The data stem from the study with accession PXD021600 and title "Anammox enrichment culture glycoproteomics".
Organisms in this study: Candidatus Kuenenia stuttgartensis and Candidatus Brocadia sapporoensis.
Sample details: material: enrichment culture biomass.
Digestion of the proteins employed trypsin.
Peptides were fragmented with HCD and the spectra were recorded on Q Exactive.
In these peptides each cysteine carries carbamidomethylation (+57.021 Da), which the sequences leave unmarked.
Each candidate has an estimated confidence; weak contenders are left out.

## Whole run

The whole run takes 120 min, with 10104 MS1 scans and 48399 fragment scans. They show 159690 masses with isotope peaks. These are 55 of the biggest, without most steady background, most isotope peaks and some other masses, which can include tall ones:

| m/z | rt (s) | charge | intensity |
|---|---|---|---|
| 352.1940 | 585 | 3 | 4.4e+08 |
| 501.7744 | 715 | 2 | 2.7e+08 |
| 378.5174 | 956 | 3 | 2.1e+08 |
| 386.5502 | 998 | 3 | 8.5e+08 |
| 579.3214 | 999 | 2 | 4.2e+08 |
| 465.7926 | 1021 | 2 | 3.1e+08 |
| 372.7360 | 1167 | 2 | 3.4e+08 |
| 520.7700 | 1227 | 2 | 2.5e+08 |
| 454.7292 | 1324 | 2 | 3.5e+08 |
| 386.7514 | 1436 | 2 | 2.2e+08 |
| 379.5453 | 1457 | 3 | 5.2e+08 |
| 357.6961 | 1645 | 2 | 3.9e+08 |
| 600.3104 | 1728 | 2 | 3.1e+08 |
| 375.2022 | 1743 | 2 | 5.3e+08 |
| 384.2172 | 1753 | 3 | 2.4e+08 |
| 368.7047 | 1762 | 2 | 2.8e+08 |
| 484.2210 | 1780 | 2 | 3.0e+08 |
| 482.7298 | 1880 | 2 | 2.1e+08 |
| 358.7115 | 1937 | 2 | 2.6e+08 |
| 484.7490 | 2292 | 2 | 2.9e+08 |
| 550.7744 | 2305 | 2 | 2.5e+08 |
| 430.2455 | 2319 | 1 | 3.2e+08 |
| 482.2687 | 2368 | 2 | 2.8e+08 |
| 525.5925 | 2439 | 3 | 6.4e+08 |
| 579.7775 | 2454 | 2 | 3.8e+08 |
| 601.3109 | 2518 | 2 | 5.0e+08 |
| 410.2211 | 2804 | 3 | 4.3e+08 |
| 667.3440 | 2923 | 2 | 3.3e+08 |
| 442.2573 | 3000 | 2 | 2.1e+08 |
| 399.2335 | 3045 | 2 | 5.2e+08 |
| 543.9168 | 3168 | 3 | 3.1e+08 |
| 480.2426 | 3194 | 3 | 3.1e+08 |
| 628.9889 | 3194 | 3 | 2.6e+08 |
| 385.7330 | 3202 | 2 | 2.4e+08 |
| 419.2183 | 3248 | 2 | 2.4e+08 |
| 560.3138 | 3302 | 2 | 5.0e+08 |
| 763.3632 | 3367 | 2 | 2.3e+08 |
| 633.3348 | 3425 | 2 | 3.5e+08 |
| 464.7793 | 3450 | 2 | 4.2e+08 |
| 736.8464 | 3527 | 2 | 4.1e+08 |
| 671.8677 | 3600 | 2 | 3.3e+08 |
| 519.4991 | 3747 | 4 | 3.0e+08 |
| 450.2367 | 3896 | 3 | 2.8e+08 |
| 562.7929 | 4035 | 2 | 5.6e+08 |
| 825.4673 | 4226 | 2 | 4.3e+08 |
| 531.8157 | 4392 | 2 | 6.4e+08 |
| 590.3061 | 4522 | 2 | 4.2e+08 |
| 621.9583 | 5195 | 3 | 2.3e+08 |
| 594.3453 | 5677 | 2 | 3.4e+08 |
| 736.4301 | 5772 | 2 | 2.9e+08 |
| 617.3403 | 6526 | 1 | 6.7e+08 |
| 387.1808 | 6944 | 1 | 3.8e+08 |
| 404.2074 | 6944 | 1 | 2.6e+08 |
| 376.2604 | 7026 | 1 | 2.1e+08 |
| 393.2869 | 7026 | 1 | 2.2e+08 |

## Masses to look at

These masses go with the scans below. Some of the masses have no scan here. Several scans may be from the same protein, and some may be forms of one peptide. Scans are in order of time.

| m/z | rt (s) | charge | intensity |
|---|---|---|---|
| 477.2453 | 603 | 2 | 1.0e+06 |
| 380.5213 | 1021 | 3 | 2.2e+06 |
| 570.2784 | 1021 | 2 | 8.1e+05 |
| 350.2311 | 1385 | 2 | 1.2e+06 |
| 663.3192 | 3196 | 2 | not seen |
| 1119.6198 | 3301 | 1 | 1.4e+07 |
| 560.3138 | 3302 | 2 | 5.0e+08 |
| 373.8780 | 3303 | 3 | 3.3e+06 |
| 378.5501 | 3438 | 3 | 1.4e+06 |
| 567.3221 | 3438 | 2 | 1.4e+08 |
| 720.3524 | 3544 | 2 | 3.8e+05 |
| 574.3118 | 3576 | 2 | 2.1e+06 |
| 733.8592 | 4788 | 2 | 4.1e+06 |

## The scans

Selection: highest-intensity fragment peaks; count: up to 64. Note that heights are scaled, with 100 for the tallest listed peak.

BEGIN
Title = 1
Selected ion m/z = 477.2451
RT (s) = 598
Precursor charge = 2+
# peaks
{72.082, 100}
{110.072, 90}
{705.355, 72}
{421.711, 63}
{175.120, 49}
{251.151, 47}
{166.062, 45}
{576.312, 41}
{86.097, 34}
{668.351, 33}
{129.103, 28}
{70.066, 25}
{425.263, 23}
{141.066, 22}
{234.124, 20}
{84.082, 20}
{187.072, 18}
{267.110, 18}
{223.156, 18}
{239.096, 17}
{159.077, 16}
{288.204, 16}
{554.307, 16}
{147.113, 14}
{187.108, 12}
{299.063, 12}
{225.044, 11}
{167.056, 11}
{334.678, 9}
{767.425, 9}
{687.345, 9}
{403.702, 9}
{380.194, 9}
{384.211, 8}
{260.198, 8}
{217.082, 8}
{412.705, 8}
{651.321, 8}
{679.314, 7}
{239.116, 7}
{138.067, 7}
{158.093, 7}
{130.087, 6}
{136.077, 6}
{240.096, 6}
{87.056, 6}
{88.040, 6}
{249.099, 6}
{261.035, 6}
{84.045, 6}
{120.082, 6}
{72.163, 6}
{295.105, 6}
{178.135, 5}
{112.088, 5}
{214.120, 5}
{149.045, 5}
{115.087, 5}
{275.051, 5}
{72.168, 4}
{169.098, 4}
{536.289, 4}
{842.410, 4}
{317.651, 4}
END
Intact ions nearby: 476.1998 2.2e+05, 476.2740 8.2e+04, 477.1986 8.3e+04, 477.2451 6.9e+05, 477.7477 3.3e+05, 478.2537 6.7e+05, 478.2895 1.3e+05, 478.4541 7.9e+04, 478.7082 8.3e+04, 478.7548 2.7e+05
Assigned peaks:
ion	m/z
immonium V	72.082
immonium E-H2O	84.045
immonium L/I	86.097
immonium N	87.056
immonium D	88.040
immonium H	110.072
immonium R-NH3	112.088
y(1)-NH3	158.093
a(2)	159.077
y(1)	175.120
b(2)	187.072
y(2)	288.204
y(5)(2+)	334.678
EHL internal	380.194
y(6)(2+)	384.211
y(3)	425.263
y(4)	554.307
y(5)-NH3	651.321
y(5)	668.351
y(6)	767.425
Rank 1: ADVNEHLR
Posterior probability: 99%
Protein: Putative outer membrane protein (OMP) (KSMBR1_1628, Q1PZX1, Kuenenia stuttgartiensis)

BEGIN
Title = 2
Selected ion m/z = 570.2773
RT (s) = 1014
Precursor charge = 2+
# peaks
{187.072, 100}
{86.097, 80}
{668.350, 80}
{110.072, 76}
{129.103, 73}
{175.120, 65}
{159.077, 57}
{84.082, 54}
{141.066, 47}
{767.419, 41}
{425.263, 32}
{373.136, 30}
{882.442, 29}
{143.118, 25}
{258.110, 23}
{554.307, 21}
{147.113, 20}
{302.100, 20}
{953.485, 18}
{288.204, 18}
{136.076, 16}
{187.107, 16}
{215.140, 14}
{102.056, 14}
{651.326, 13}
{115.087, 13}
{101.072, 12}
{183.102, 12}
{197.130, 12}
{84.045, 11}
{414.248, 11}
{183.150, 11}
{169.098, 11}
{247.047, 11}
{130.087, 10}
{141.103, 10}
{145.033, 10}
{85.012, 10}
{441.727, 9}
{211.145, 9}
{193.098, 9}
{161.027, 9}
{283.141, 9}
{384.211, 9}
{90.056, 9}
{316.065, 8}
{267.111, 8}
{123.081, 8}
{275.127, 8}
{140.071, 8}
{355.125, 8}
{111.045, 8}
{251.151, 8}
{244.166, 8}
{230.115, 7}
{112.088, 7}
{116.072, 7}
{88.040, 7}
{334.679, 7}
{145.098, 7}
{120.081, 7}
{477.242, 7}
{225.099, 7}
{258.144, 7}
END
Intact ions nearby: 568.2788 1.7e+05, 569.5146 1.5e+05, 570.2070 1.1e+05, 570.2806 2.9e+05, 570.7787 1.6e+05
Compared with scan 1, the neutral mass is about 186.06 Da heavier. Recurring here: scan 1's y(1), y(2), y(3), y(4), y(5), y(5)(2+), y(6) and y(6)(2+).
Assigned peaks:
ion	m/z
immonium E-H2O	84.045
immonium L/I	86.097
immonium D	88.040
immonium E	102.056
immonium H	110.072
immonium R-NH3	112.088
a(2)	159.077
y(1)	175.120
b(2)	187.072
a(3)	230.115
HL internal	251.151
b(3)	258.110
EH internal	267.111
y(2)	288.204
DAD internal	302.100
y(5)(2+)	334.679
b(4)-H2O	355.125
b(4)	373.136
y(6)(2+)	384.211
y(3)	425.263
y(7)(2+)	441.727
y(8)(2+)	477.242
y(4)	554.307
y(5)-NH3	651.326
y(5)	668.350
y(6)	767.419
y(7)	882.442
y(8)	953.485
Rank 1: ADADVNEHLR
Posterior probability: 99%
Protein: Putative outer membrane protein (OMP) (KSMBR1_1628, Q1PZX1, Kuenenia stuttgartiensis)

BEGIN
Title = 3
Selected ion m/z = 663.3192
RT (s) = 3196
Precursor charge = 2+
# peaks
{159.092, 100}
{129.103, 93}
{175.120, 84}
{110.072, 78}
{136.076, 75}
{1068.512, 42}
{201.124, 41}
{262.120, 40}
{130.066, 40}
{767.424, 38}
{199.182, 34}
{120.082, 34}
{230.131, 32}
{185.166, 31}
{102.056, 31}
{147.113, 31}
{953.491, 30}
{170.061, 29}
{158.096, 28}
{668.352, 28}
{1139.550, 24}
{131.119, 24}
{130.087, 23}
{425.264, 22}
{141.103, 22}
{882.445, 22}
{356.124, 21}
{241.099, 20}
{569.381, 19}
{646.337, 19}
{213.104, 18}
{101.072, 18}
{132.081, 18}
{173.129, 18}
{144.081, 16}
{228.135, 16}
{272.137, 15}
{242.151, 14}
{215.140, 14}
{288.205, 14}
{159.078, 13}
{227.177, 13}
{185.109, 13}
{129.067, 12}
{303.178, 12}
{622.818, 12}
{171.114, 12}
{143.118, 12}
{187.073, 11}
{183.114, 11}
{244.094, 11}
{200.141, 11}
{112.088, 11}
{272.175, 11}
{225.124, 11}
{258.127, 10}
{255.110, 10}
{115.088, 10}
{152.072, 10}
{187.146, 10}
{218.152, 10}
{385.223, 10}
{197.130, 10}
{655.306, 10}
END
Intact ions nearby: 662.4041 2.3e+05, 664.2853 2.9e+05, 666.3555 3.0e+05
Relative to scan 2, this peptide measures about 186.08 Da heavier. Shared peaks include that scan's y(1), y(2), y(3), y(5), y(6), y(7) and y(8).
Assigned peaks:
ion	m/z
immonium E	102.056
immonium H	110.072
immonium R-NH3	112.088
immonium W	159.092
y(1)	175.120
a(2)	230.131
b(2)	258.127
y(2)	288.205
y(3)	425.264
y(5)	668.352
y(6)	767.424
y(7)	882.445
y(8)	953.491
y(9)	1068.512
y(10)	1139.550
Rank 1: WADADVNEHLR
Posterior probability: 99%
Protein: Putative outer membrane protein (OMP) (KSMBR1_1628, Q1PZX1, Kuenenia stuttgartiensis)

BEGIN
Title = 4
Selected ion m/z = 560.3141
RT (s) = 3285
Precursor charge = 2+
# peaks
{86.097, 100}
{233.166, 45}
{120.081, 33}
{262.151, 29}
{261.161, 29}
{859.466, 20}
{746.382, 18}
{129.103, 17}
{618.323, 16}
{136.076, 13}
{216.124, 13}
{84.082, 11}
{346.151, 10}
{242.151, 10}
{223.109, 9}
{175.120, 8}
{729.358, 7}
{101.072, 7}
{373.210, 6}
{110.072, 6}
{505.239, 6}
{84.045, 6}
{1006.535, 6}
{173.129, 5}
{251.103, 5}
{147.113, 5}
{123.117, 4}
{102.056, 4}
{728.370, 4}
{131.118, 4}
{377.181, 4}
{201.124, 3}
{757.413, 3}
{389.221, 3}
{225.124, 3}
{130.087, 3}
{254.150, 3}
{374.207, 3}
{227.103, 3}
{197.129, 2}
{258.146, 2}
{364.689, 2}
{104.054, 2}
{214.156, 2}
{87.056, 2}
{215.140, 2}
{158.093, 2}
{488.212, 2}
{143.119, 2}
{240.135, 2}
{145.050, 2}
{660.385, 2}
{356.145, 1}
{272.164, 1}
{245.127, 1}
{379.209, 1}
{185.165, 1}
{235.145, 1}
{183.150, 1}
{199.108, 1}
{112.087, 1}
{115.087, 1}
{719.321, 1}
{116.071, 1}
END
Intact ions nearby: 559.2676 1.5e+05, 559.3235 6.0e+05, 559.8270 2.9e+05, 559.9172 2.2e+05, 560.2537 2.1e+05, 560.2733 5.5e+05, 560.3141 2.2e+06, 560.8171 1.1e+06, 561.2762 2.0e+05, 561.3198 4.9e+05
Assigned peaks:
ion	m/z
immonium Q-NH3	84.045
immonium L/I	86.097
immonium Q	101.072
immonium R-NH3	112.087
immonium F	120.081
y(1)-NH3	158.093
y(1)	175.120
IQ-CO internal	214.156
a(2)	233.166
IQ internal	242.151
y(2)-NH3	245.127
b(2)	261.161
y(2)	262.151
y(6)-H2O(2+)	364.689
y(3)	377.181
FIQ internal	389.221
y(4)-NH3	488.212
y(4)	505.239
y(5)	618.323
y(6)-H2O	728.370
y(6)-NH3	729.358
y(6)	746.382
y(7)	859.466
y(8)	1006.535
Rank 1: IFIQLQDSR
Posterior probability: 99%
Protein: Putative outer membrane protein (OMP) (KSMBR1_1628, Q1PZX1, Kuenenia stuttgartiensis)

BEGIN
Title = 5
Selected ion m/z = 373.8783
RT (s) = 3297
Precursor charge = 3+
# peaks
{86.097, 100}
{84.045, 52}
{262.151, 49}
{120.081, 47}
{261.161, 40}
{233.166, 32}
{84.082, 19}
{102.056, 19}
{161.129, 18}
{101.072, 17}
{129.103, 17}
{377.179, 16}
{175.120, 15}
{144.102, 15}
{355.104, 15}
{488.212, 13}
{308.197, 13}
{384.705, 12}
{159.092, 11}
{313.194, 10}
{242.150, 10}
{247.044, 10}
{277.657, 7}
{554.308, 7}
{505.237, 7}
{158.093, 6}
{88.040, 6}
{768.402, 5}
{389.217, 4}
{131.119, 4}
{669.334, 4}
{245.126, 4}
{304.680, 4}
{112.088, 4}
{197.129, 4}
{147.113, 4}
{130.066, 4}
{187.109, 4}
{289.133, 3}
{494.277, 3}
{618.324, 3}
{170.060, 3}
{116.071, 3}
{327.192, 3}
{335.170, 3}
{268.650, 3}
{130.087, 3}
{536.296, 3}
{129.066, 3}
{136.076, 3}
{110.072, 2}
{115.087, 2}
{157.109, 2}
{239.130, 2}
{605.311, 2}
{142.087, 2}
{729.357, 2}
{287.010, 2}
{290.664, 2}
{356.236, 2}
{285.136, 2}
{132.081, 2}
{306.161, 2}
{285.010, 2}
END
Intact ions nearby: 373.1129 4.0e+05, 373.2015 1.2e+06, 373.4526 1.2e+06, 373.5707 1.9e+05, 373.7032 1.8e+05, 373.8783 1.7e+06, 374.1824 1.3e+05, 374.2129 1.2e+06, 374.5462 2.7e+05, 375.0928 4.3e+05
Same neutral mass as scan 4, in a different charge state and at about the same time. Shared peaks include scan 4's b(2), y(1), y(2), y(3), y(4) and y(5).
Assigned peaks:
ion	m/z
immonium Q-NH3	84.045
immonium L/I	86.097
immonium D	88.040
immonium Q	101.072
immonium R-NH3	112.088
immonium F	120.081
y(1)-H2O	157.109
y(1)-NH3	158.093
y(1)	175.120
a(2)	233.166
IQ internal	242.150
y(2)-NH3	245.126
b(2)	261.161
y(2)	262.151
b(3)-H2O	356.236
y(3)	377.179
FIQ internal	389.217
y(4)-NH3	488.212
y(4)	505.237
y(5)	618.324
y(6)-NH3	729.357
Rank 1: IFIQLQDSR
Posterior probability: 99%
Protein: Putative outer membrane protein (OMP) (KSMBR1_1628, Q1PZX1, Kuenenia stuttgartiensis)

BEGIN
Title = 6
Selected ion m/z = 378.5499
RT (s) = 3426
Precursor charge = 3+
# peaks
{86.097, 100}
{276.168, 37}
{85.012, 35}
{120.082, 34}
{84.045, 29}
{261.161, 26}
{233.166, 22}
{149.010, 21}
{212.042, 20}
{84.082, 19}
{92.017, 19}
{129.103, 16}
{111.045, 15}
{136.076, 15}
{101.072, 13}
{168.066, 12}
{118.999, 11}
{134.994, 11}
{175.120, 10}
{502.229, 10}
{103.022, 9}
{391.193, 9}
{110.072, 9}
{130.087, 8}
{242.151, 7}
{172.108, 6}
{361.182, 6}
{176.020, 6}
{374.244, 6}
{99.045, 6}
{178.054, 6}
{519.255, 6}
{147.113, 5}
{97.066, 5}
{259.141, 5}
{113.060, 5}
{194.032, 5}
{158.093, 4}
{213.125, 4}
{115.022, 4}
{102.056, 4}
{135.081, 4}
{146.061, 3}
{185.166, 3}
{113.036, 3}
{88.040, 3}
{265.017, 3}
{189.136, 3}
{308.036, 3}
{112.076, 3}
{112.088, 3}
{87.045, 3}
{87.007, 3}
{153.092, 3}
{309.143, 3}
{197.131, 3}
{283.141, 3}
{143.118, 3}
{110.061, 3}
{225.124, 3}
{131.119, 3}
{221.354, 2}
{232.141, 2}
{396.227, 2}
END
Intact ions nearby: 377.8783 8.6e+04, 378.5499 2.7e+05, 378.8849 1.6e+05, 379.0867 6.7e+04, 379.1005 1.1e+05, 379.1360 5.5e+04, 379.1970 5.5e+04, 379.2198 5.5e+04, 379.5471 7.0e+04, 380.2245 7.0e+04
Compared with scan 4, the neutral mass is about 14.01 Da heavier. Recurring here: that scan's b(2). Moved by the same mass: that scan's y(1) to 189.136, y(2) to 276.168, y(3) to 391.193, y(4) to 519.255.
Assigned peaks:
ion	m/z
immonium Q-NH3	84.045
immonium L/I	86.097
immonium D	88.040
immonium Q	101.072
immonium F	120.082
y(1)-NH3	172.108
y(1)	189.136
a(2)	233.166
y(2)-NH3	259.141
b(2)	261.161
y(2)	276.168
b(3)	374.244
y(3)	391.193
y(4)-NH3	502.229
y(4)	519.255
Rank 1: IFIQLQDSR[+14.0157]
Posterior probability: 85%
Not ruled out: anything else (prob. 15%)
Protein: Putative outer membrane protein (OMP) (KSMBR1_1628, Q1PZX1, Kuenenia stuttgartiensis)

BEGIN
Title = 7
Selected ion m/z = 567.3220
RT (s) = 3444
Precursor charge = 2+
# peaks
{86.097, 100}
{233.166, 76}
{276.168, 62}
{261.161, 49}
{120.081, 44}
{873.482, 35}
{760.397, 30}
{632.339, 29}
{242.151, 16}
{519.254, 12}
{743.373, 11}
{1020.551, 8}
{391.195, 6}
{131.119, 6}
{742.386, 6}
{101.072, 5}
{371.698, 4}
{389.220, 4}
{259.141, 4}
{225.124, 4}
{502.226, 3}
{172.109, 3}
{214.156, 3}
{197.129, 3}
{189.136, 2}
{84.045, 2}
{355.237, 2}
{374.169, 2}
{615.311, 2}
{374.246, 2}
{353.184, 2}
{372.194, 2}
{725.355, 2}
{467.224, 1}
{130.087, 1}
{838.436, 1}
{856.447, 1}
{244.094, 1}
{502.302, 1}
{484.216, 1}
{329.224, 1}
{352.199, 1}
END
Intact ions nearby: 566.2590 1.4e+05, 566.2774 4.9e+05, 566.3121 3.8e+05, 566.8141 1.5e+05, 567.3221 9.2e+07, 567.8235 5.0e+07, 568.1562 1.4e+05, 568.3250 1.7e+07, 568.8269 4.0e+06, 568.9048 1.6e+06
The same neutral mass as scan 6, in a different charge state and at about the same time. Recurring here: scan 6's b(2), b(3), y(1), y(2), y(3) and y(4).
Assigned peaks:
ion	m/z
immonium Q-NH3	84.045
immonium L/I	86.097
immonium Q	101.072
immonium F	120.081
y(1)-NH3	172.109
y(1)	189.136
IQ-CO internal	214.156
a(2)	233.166
IQ internal	242.151
QD internal	244.094
y(2)-NH3	259.141
b(2)	261.161
y(2)	276.168
IQL internal	355.237
y(6)-H2O(2+)	371.698
y(3)-NH3	374.169
b(3)	374.246
FIQ internal	389.220
y(3)	391.195
y(4)-NH3	502.226
b(4)	502.302
y(4)	519.254
y(5)-NH3	615.311
y(5)	632.339
y(6)-H2O	742.386
y(6)-NH3	743.373
y(6)	760.397
y(7)	873.482
y(8)	1020.551
Rank 1: IFIQLQDSR[+14.0157]
Posterior probability: 90%
Protein: Putative outer membrane protein (OMP) (KSMBR1_1628, Q1PZX1, Kuenenia stuttgartiensis)

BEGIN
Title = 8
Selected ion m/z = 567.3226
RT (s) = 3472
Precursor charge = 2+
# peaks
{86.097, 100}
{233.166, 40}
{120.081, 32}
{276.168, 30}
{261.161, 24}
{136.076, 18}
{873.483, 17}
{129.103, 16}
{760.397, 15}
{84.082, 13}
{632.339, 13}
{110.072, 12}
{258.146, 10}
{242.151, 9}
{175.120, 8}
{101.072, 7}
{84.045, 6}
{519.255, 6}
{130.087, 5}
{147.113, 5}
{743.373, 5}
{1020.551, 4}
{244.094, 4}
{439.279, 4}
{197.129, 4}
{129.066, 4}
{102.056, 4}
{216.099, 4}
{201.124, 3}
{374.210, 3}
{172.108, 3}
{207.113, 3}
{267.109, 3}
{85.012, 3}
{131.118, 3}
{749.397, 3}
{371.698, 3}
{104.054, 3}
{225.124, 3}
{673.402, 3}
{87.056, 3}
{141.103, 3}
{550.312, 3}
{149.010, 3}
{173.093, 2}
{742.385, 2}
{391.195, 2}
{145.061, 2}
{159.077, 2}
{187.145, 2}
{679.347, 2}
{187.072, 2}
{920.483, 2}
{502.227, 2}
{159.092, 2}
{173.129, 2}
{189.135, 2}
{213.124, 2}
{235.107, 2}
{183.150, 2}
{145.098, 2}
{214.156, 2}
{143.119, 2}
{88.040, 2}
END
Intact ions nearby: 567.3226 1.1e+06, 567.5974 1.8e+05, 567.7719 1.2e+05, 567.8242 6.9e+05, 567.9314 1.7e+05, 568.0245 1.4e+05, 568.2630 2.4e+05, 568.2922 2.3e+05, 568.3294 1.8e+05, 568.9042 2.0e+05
The same precursor as scan 7 and at about the same time. The peaks in common include scan 7's y(1), y(2), y(3), y(4), y(5), y(6), y(7) and y(8).
Assigned peaks:
ion	m/z
immonium Q-NH3	84.045
immonium L/I	86.097
immonium D	88.040
immonium Q	101.072
immonium F	120.081
y(1)-NH3	172.108
y(1)	189.135
IQ-CO internal	214.156
QD-CO internal	216.099
a(2)	233.166
IQ internal	242.151
QD internal	244.094
b(2)	261.161
y(2)	276.168
y(6)-H2O(2+)	371.698
y(3)	391.195
y(4)-NH3	502.227
y(4)	519.255
y(5)	632.339
y(6)-H2O	742.385
y(6)-NH3	743.373
y(6)	760.397
y(7)	873.483
y(8)	1020.551
Rank 1: IFIQLQDSR[+14.0157]
Posterior probability: 90%
Protein: Putative outer membrane protein (OMP) (KSMBR1_1628, Q1PZX1, Kuenenia stuttgartiensis)

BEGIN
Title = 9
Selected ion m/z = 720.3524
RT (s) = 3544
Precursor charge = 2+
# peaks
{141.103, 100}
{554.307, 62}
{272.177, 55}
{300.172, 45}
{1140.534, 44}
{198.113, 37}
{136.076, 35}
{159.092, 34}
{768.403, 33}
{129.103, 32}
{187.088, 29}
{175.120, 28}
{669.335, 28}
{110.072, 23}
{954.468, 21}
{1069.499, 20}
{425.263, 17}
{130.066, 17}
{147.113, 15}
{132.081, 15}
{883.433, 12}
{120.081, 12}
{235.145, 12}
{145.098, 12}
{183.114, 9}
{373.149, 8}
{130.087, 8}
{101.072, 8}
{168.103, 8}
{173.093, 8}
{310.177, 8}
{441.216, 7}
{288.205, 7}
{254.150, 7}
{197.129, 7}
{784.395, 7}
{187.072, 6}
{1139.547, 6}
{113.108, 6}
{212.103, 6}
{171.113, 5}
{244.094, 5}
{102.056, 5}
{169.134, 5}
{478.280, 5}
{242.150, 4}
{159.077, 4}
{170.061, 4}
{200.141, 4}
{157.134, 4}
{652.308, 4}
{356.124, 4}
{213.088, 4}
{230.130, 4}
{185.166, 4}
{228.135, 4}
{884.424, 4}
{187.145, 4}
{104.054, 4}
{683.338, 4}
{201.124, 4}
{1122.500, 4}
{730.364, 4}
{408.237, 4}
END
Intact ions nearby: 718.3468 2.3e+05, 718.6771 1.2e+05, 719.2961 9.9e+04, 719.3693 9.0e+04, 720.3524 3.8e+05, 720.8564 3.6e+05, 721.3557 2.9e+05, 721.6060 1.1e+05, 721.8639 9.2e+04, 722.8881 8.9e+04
Against scan 3, this peptide measures about 114.07 Da heavier. Recurring here: that scan's y(1), y(2) and y(3).
Assigned peaks:
ion	m/z
immonium E	102.056
immonium H	110.072
AD-CO internal	159.077
immonium W	159.092
y(1)	175.120
AD internal	187.072
a(2)	272.177
y(2)	288.205
b(2)	300.172
y(3)-NH3	408.237
y(3)	425.263
y(4)	554.307
y(5)-NH3	652.308
y(5)	669.335
y(6)	768.403
y(7)	883.433
y(8)	954.468
y(9)	1069.499
y(10)	1140.534
Rank 1: LWADADVN[+0.9840]EHLR
Posterior probability: 98%
Protein: Putative outer membrane protein (OMP) (KSMBR1_1628, Q1PZX1, Kuenenia stuttgartiensis)

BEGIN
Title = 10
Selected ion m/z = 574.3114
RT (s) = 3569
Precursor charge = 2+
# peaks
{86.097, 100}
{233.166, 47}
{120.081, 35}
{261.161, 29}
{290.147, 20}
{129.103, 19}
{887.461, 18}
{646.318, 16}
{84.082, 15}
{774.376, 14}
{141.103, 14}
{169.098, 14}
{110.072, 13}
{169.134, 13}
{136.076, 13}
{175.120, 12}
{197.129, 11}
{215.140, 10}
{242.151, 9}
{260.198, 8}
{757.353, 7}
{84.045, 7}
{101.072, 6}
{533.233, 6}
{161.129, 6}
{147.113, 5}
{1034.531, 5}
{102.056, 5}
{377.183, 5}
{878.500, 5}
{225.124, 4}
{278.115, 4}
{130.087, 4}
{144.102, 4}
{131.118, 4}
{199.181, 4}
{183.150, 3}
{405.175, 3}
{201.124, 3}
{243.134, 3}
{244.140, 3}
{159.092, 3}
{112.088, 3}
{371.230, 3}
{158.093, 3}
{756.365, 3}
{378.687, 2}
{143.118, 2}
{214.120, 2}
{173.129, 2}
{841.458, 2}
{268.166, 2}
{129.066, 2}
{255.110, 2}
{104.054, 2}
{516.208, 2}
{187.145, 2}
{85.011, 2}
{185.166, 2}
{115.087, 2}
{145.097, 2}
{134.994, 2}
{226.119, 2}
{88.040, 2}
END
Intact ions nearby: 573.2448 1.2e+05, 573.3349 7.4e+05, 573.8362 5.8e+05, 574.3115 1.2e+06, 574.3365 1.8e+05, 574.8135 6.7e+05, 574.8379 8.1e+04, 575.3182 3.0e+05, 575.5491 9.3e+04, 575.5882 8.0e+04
Relative to scan 4, this peptide measures about 27.99 Da heavier. Recurring here: scan 4's b(2) and y(1). Shifted by that mass: scan 4's y(2) to 290.147, y(3) to 405.175, y(4) to 533.233, y(5) to 646.318, y(6) to 774.376.
Assigned peaks:
ion	m/z
immonium Q-NH3	84.045
immonium L/I	86.097
immonium D	88.040
immonium Q	101.072
immonium R-NH3	112.088
immonium F	120.081
y(1)-NH3	158.093
y(1)	175.120
a(2)	233.166
IQ internal	242.151
b(2)	261.161
y(2)	290.147
y(6)-H2O(2+)	378.687
y(3)	405.175
y(4)-NH3	516.208
y(4)	533.233
y(5)	646.318
y(6)-H2O	756.365
y(6)-NH3	757.353
y(6)	774.376
y(7)	887.461
y(8)	1034.531
Rank 1: IFIQLQDS[+27.9949]R
Posterior probability: 90%
Protein: Putative outer membrane protein (OMP) (KSMBR1_1628, Q1PZX1, Kuenenia stuttgartiensis)

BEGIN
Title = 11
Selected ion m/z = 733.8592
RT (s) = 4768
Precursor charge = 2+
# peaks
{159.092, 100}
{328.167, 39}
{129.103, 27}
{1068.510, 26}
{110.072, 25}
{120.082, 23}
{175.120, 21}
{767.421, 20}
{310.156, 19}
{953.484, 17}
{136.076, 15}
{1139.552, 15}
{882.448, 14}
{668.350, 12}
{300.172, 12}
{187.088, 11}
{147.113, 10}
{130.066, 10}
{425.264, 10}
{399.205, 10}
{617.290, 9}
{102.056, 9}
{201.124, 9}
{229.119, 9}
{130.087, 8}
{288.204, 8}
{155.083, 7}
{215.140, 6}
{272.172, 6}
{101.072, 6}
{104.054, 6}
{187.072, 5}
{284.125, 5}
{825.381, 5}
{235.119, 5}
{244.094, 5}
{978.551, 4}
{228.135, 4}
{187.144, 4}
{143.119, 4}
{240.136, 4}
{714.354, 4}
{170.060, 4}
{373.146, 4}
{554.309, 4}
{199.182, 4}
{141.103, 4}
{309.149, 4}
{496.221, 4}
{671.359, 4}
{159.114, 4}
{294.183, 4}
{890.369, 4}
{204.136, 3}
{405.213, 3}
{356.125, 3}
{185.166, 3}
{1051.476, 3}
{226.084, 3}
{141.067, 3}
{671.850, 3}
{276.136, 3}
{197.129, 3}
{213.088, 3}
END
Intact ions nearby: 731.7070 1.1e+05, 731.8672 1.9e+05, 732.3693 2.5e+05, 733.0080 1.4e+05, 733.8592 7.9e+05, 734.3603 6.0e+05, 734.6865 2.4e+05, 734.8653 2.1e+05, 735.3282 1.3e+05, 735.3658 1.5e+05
Relative to scan 9, this peptide measures about 27.01 Da heavier. Shared peaks include that scan's y(1), y(2), y(3) and y(4).
Assigned peaks:
ion	m/z
immonium E	102.056
immonium H	110.072
immonium W	159.092
y(1)	175.120
AD internal	187.072
NE-H2O internal	226.084
NE internal	244.094
y(2)	288.204
a(2)	300.172
b(2)-H2O	310.156
b(2)	328.167
b(3)	399.205
y(3)	425.264
b(4)-H2O	496.221
y(4)	554.309
y(5)	668.350
y(6)	767.421
y(7)	882.448
y(8)	953.484
y(9)	1068.510
y(10)	1139.552
Rank 1: [+27.9949]-LWADADVNEHLR
Posterior probability: 85%
Not ruled out: anything else (prob. 15%)
Protein: Putative outer membrane protein (OMP) (KSMBR1_1628, Q1PZX1, Kuenenia stuttgartiensis)

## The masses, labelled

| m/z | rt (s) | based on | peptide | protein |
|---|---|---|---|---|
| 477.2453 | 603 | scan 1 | ADVNEHLR | Putative outer membrane protein (OMP) (Q1PZX1) |
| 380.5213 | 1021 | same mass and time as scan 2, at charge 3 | ADADVNEHLR | Putative outer membrane protein (OMP) (Q1PZX1) |
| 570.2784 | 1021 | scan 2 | ADADVNEHLR | Putative outer membrane protein (OMP) (Q1PZX1) |
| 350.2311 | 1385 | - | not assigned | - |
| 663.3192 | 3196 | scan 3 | WADADVNEHLR | Putative outer membrane protein (OMP) (Q1PZX1) |
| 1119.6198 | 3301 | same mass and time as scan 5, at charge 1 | IFIQLQDSR | Putative outer membrane protein (OMP) (Q1PZX1) |
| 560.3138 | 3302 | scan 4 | IFIQLQDSR | Putative outer membrane protein (OMP) (Q1PZX1) |
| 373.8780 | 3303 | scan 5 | IFIQLQDSR | Putative outer membrane protein (OMP) (Q1PZX1) |
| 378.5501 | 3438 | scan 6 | IFIQLQDSR[+14.0157] | Putative outer membrane protein (OMP) (Q1PZX1) |
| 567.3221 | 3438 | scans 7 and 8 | IFIQLQDSR[+14.0157] | Putative outer membrane protein (OMP) (Q1PZX1) |
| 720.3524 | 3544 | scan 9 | LWADADVN[+0.9840]EHLR | Putative outer membrane protein (OMP) (Q1PZX1) |
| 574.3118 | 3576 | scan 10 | IFIQLQDS[+27.9949]R | Putative outer membrane protein (OMP) (Q1PZX1) |
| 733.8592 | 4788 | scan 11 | [+27.9949]-LWADADVNEHLR | Putative outer membrane protein (OMP) (Q1PZX1) |

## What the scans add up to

- Scans 1, 2, 3, 4, 5, 6, 7, 8, 9, 10 and 11: 5 peptides of Putative outer membrane protein (OMP) (KSMBR1_1628, Q1PZX1, Kuenenia stuttgartiensis). These scans cover residues 176-196 of its 556 residues.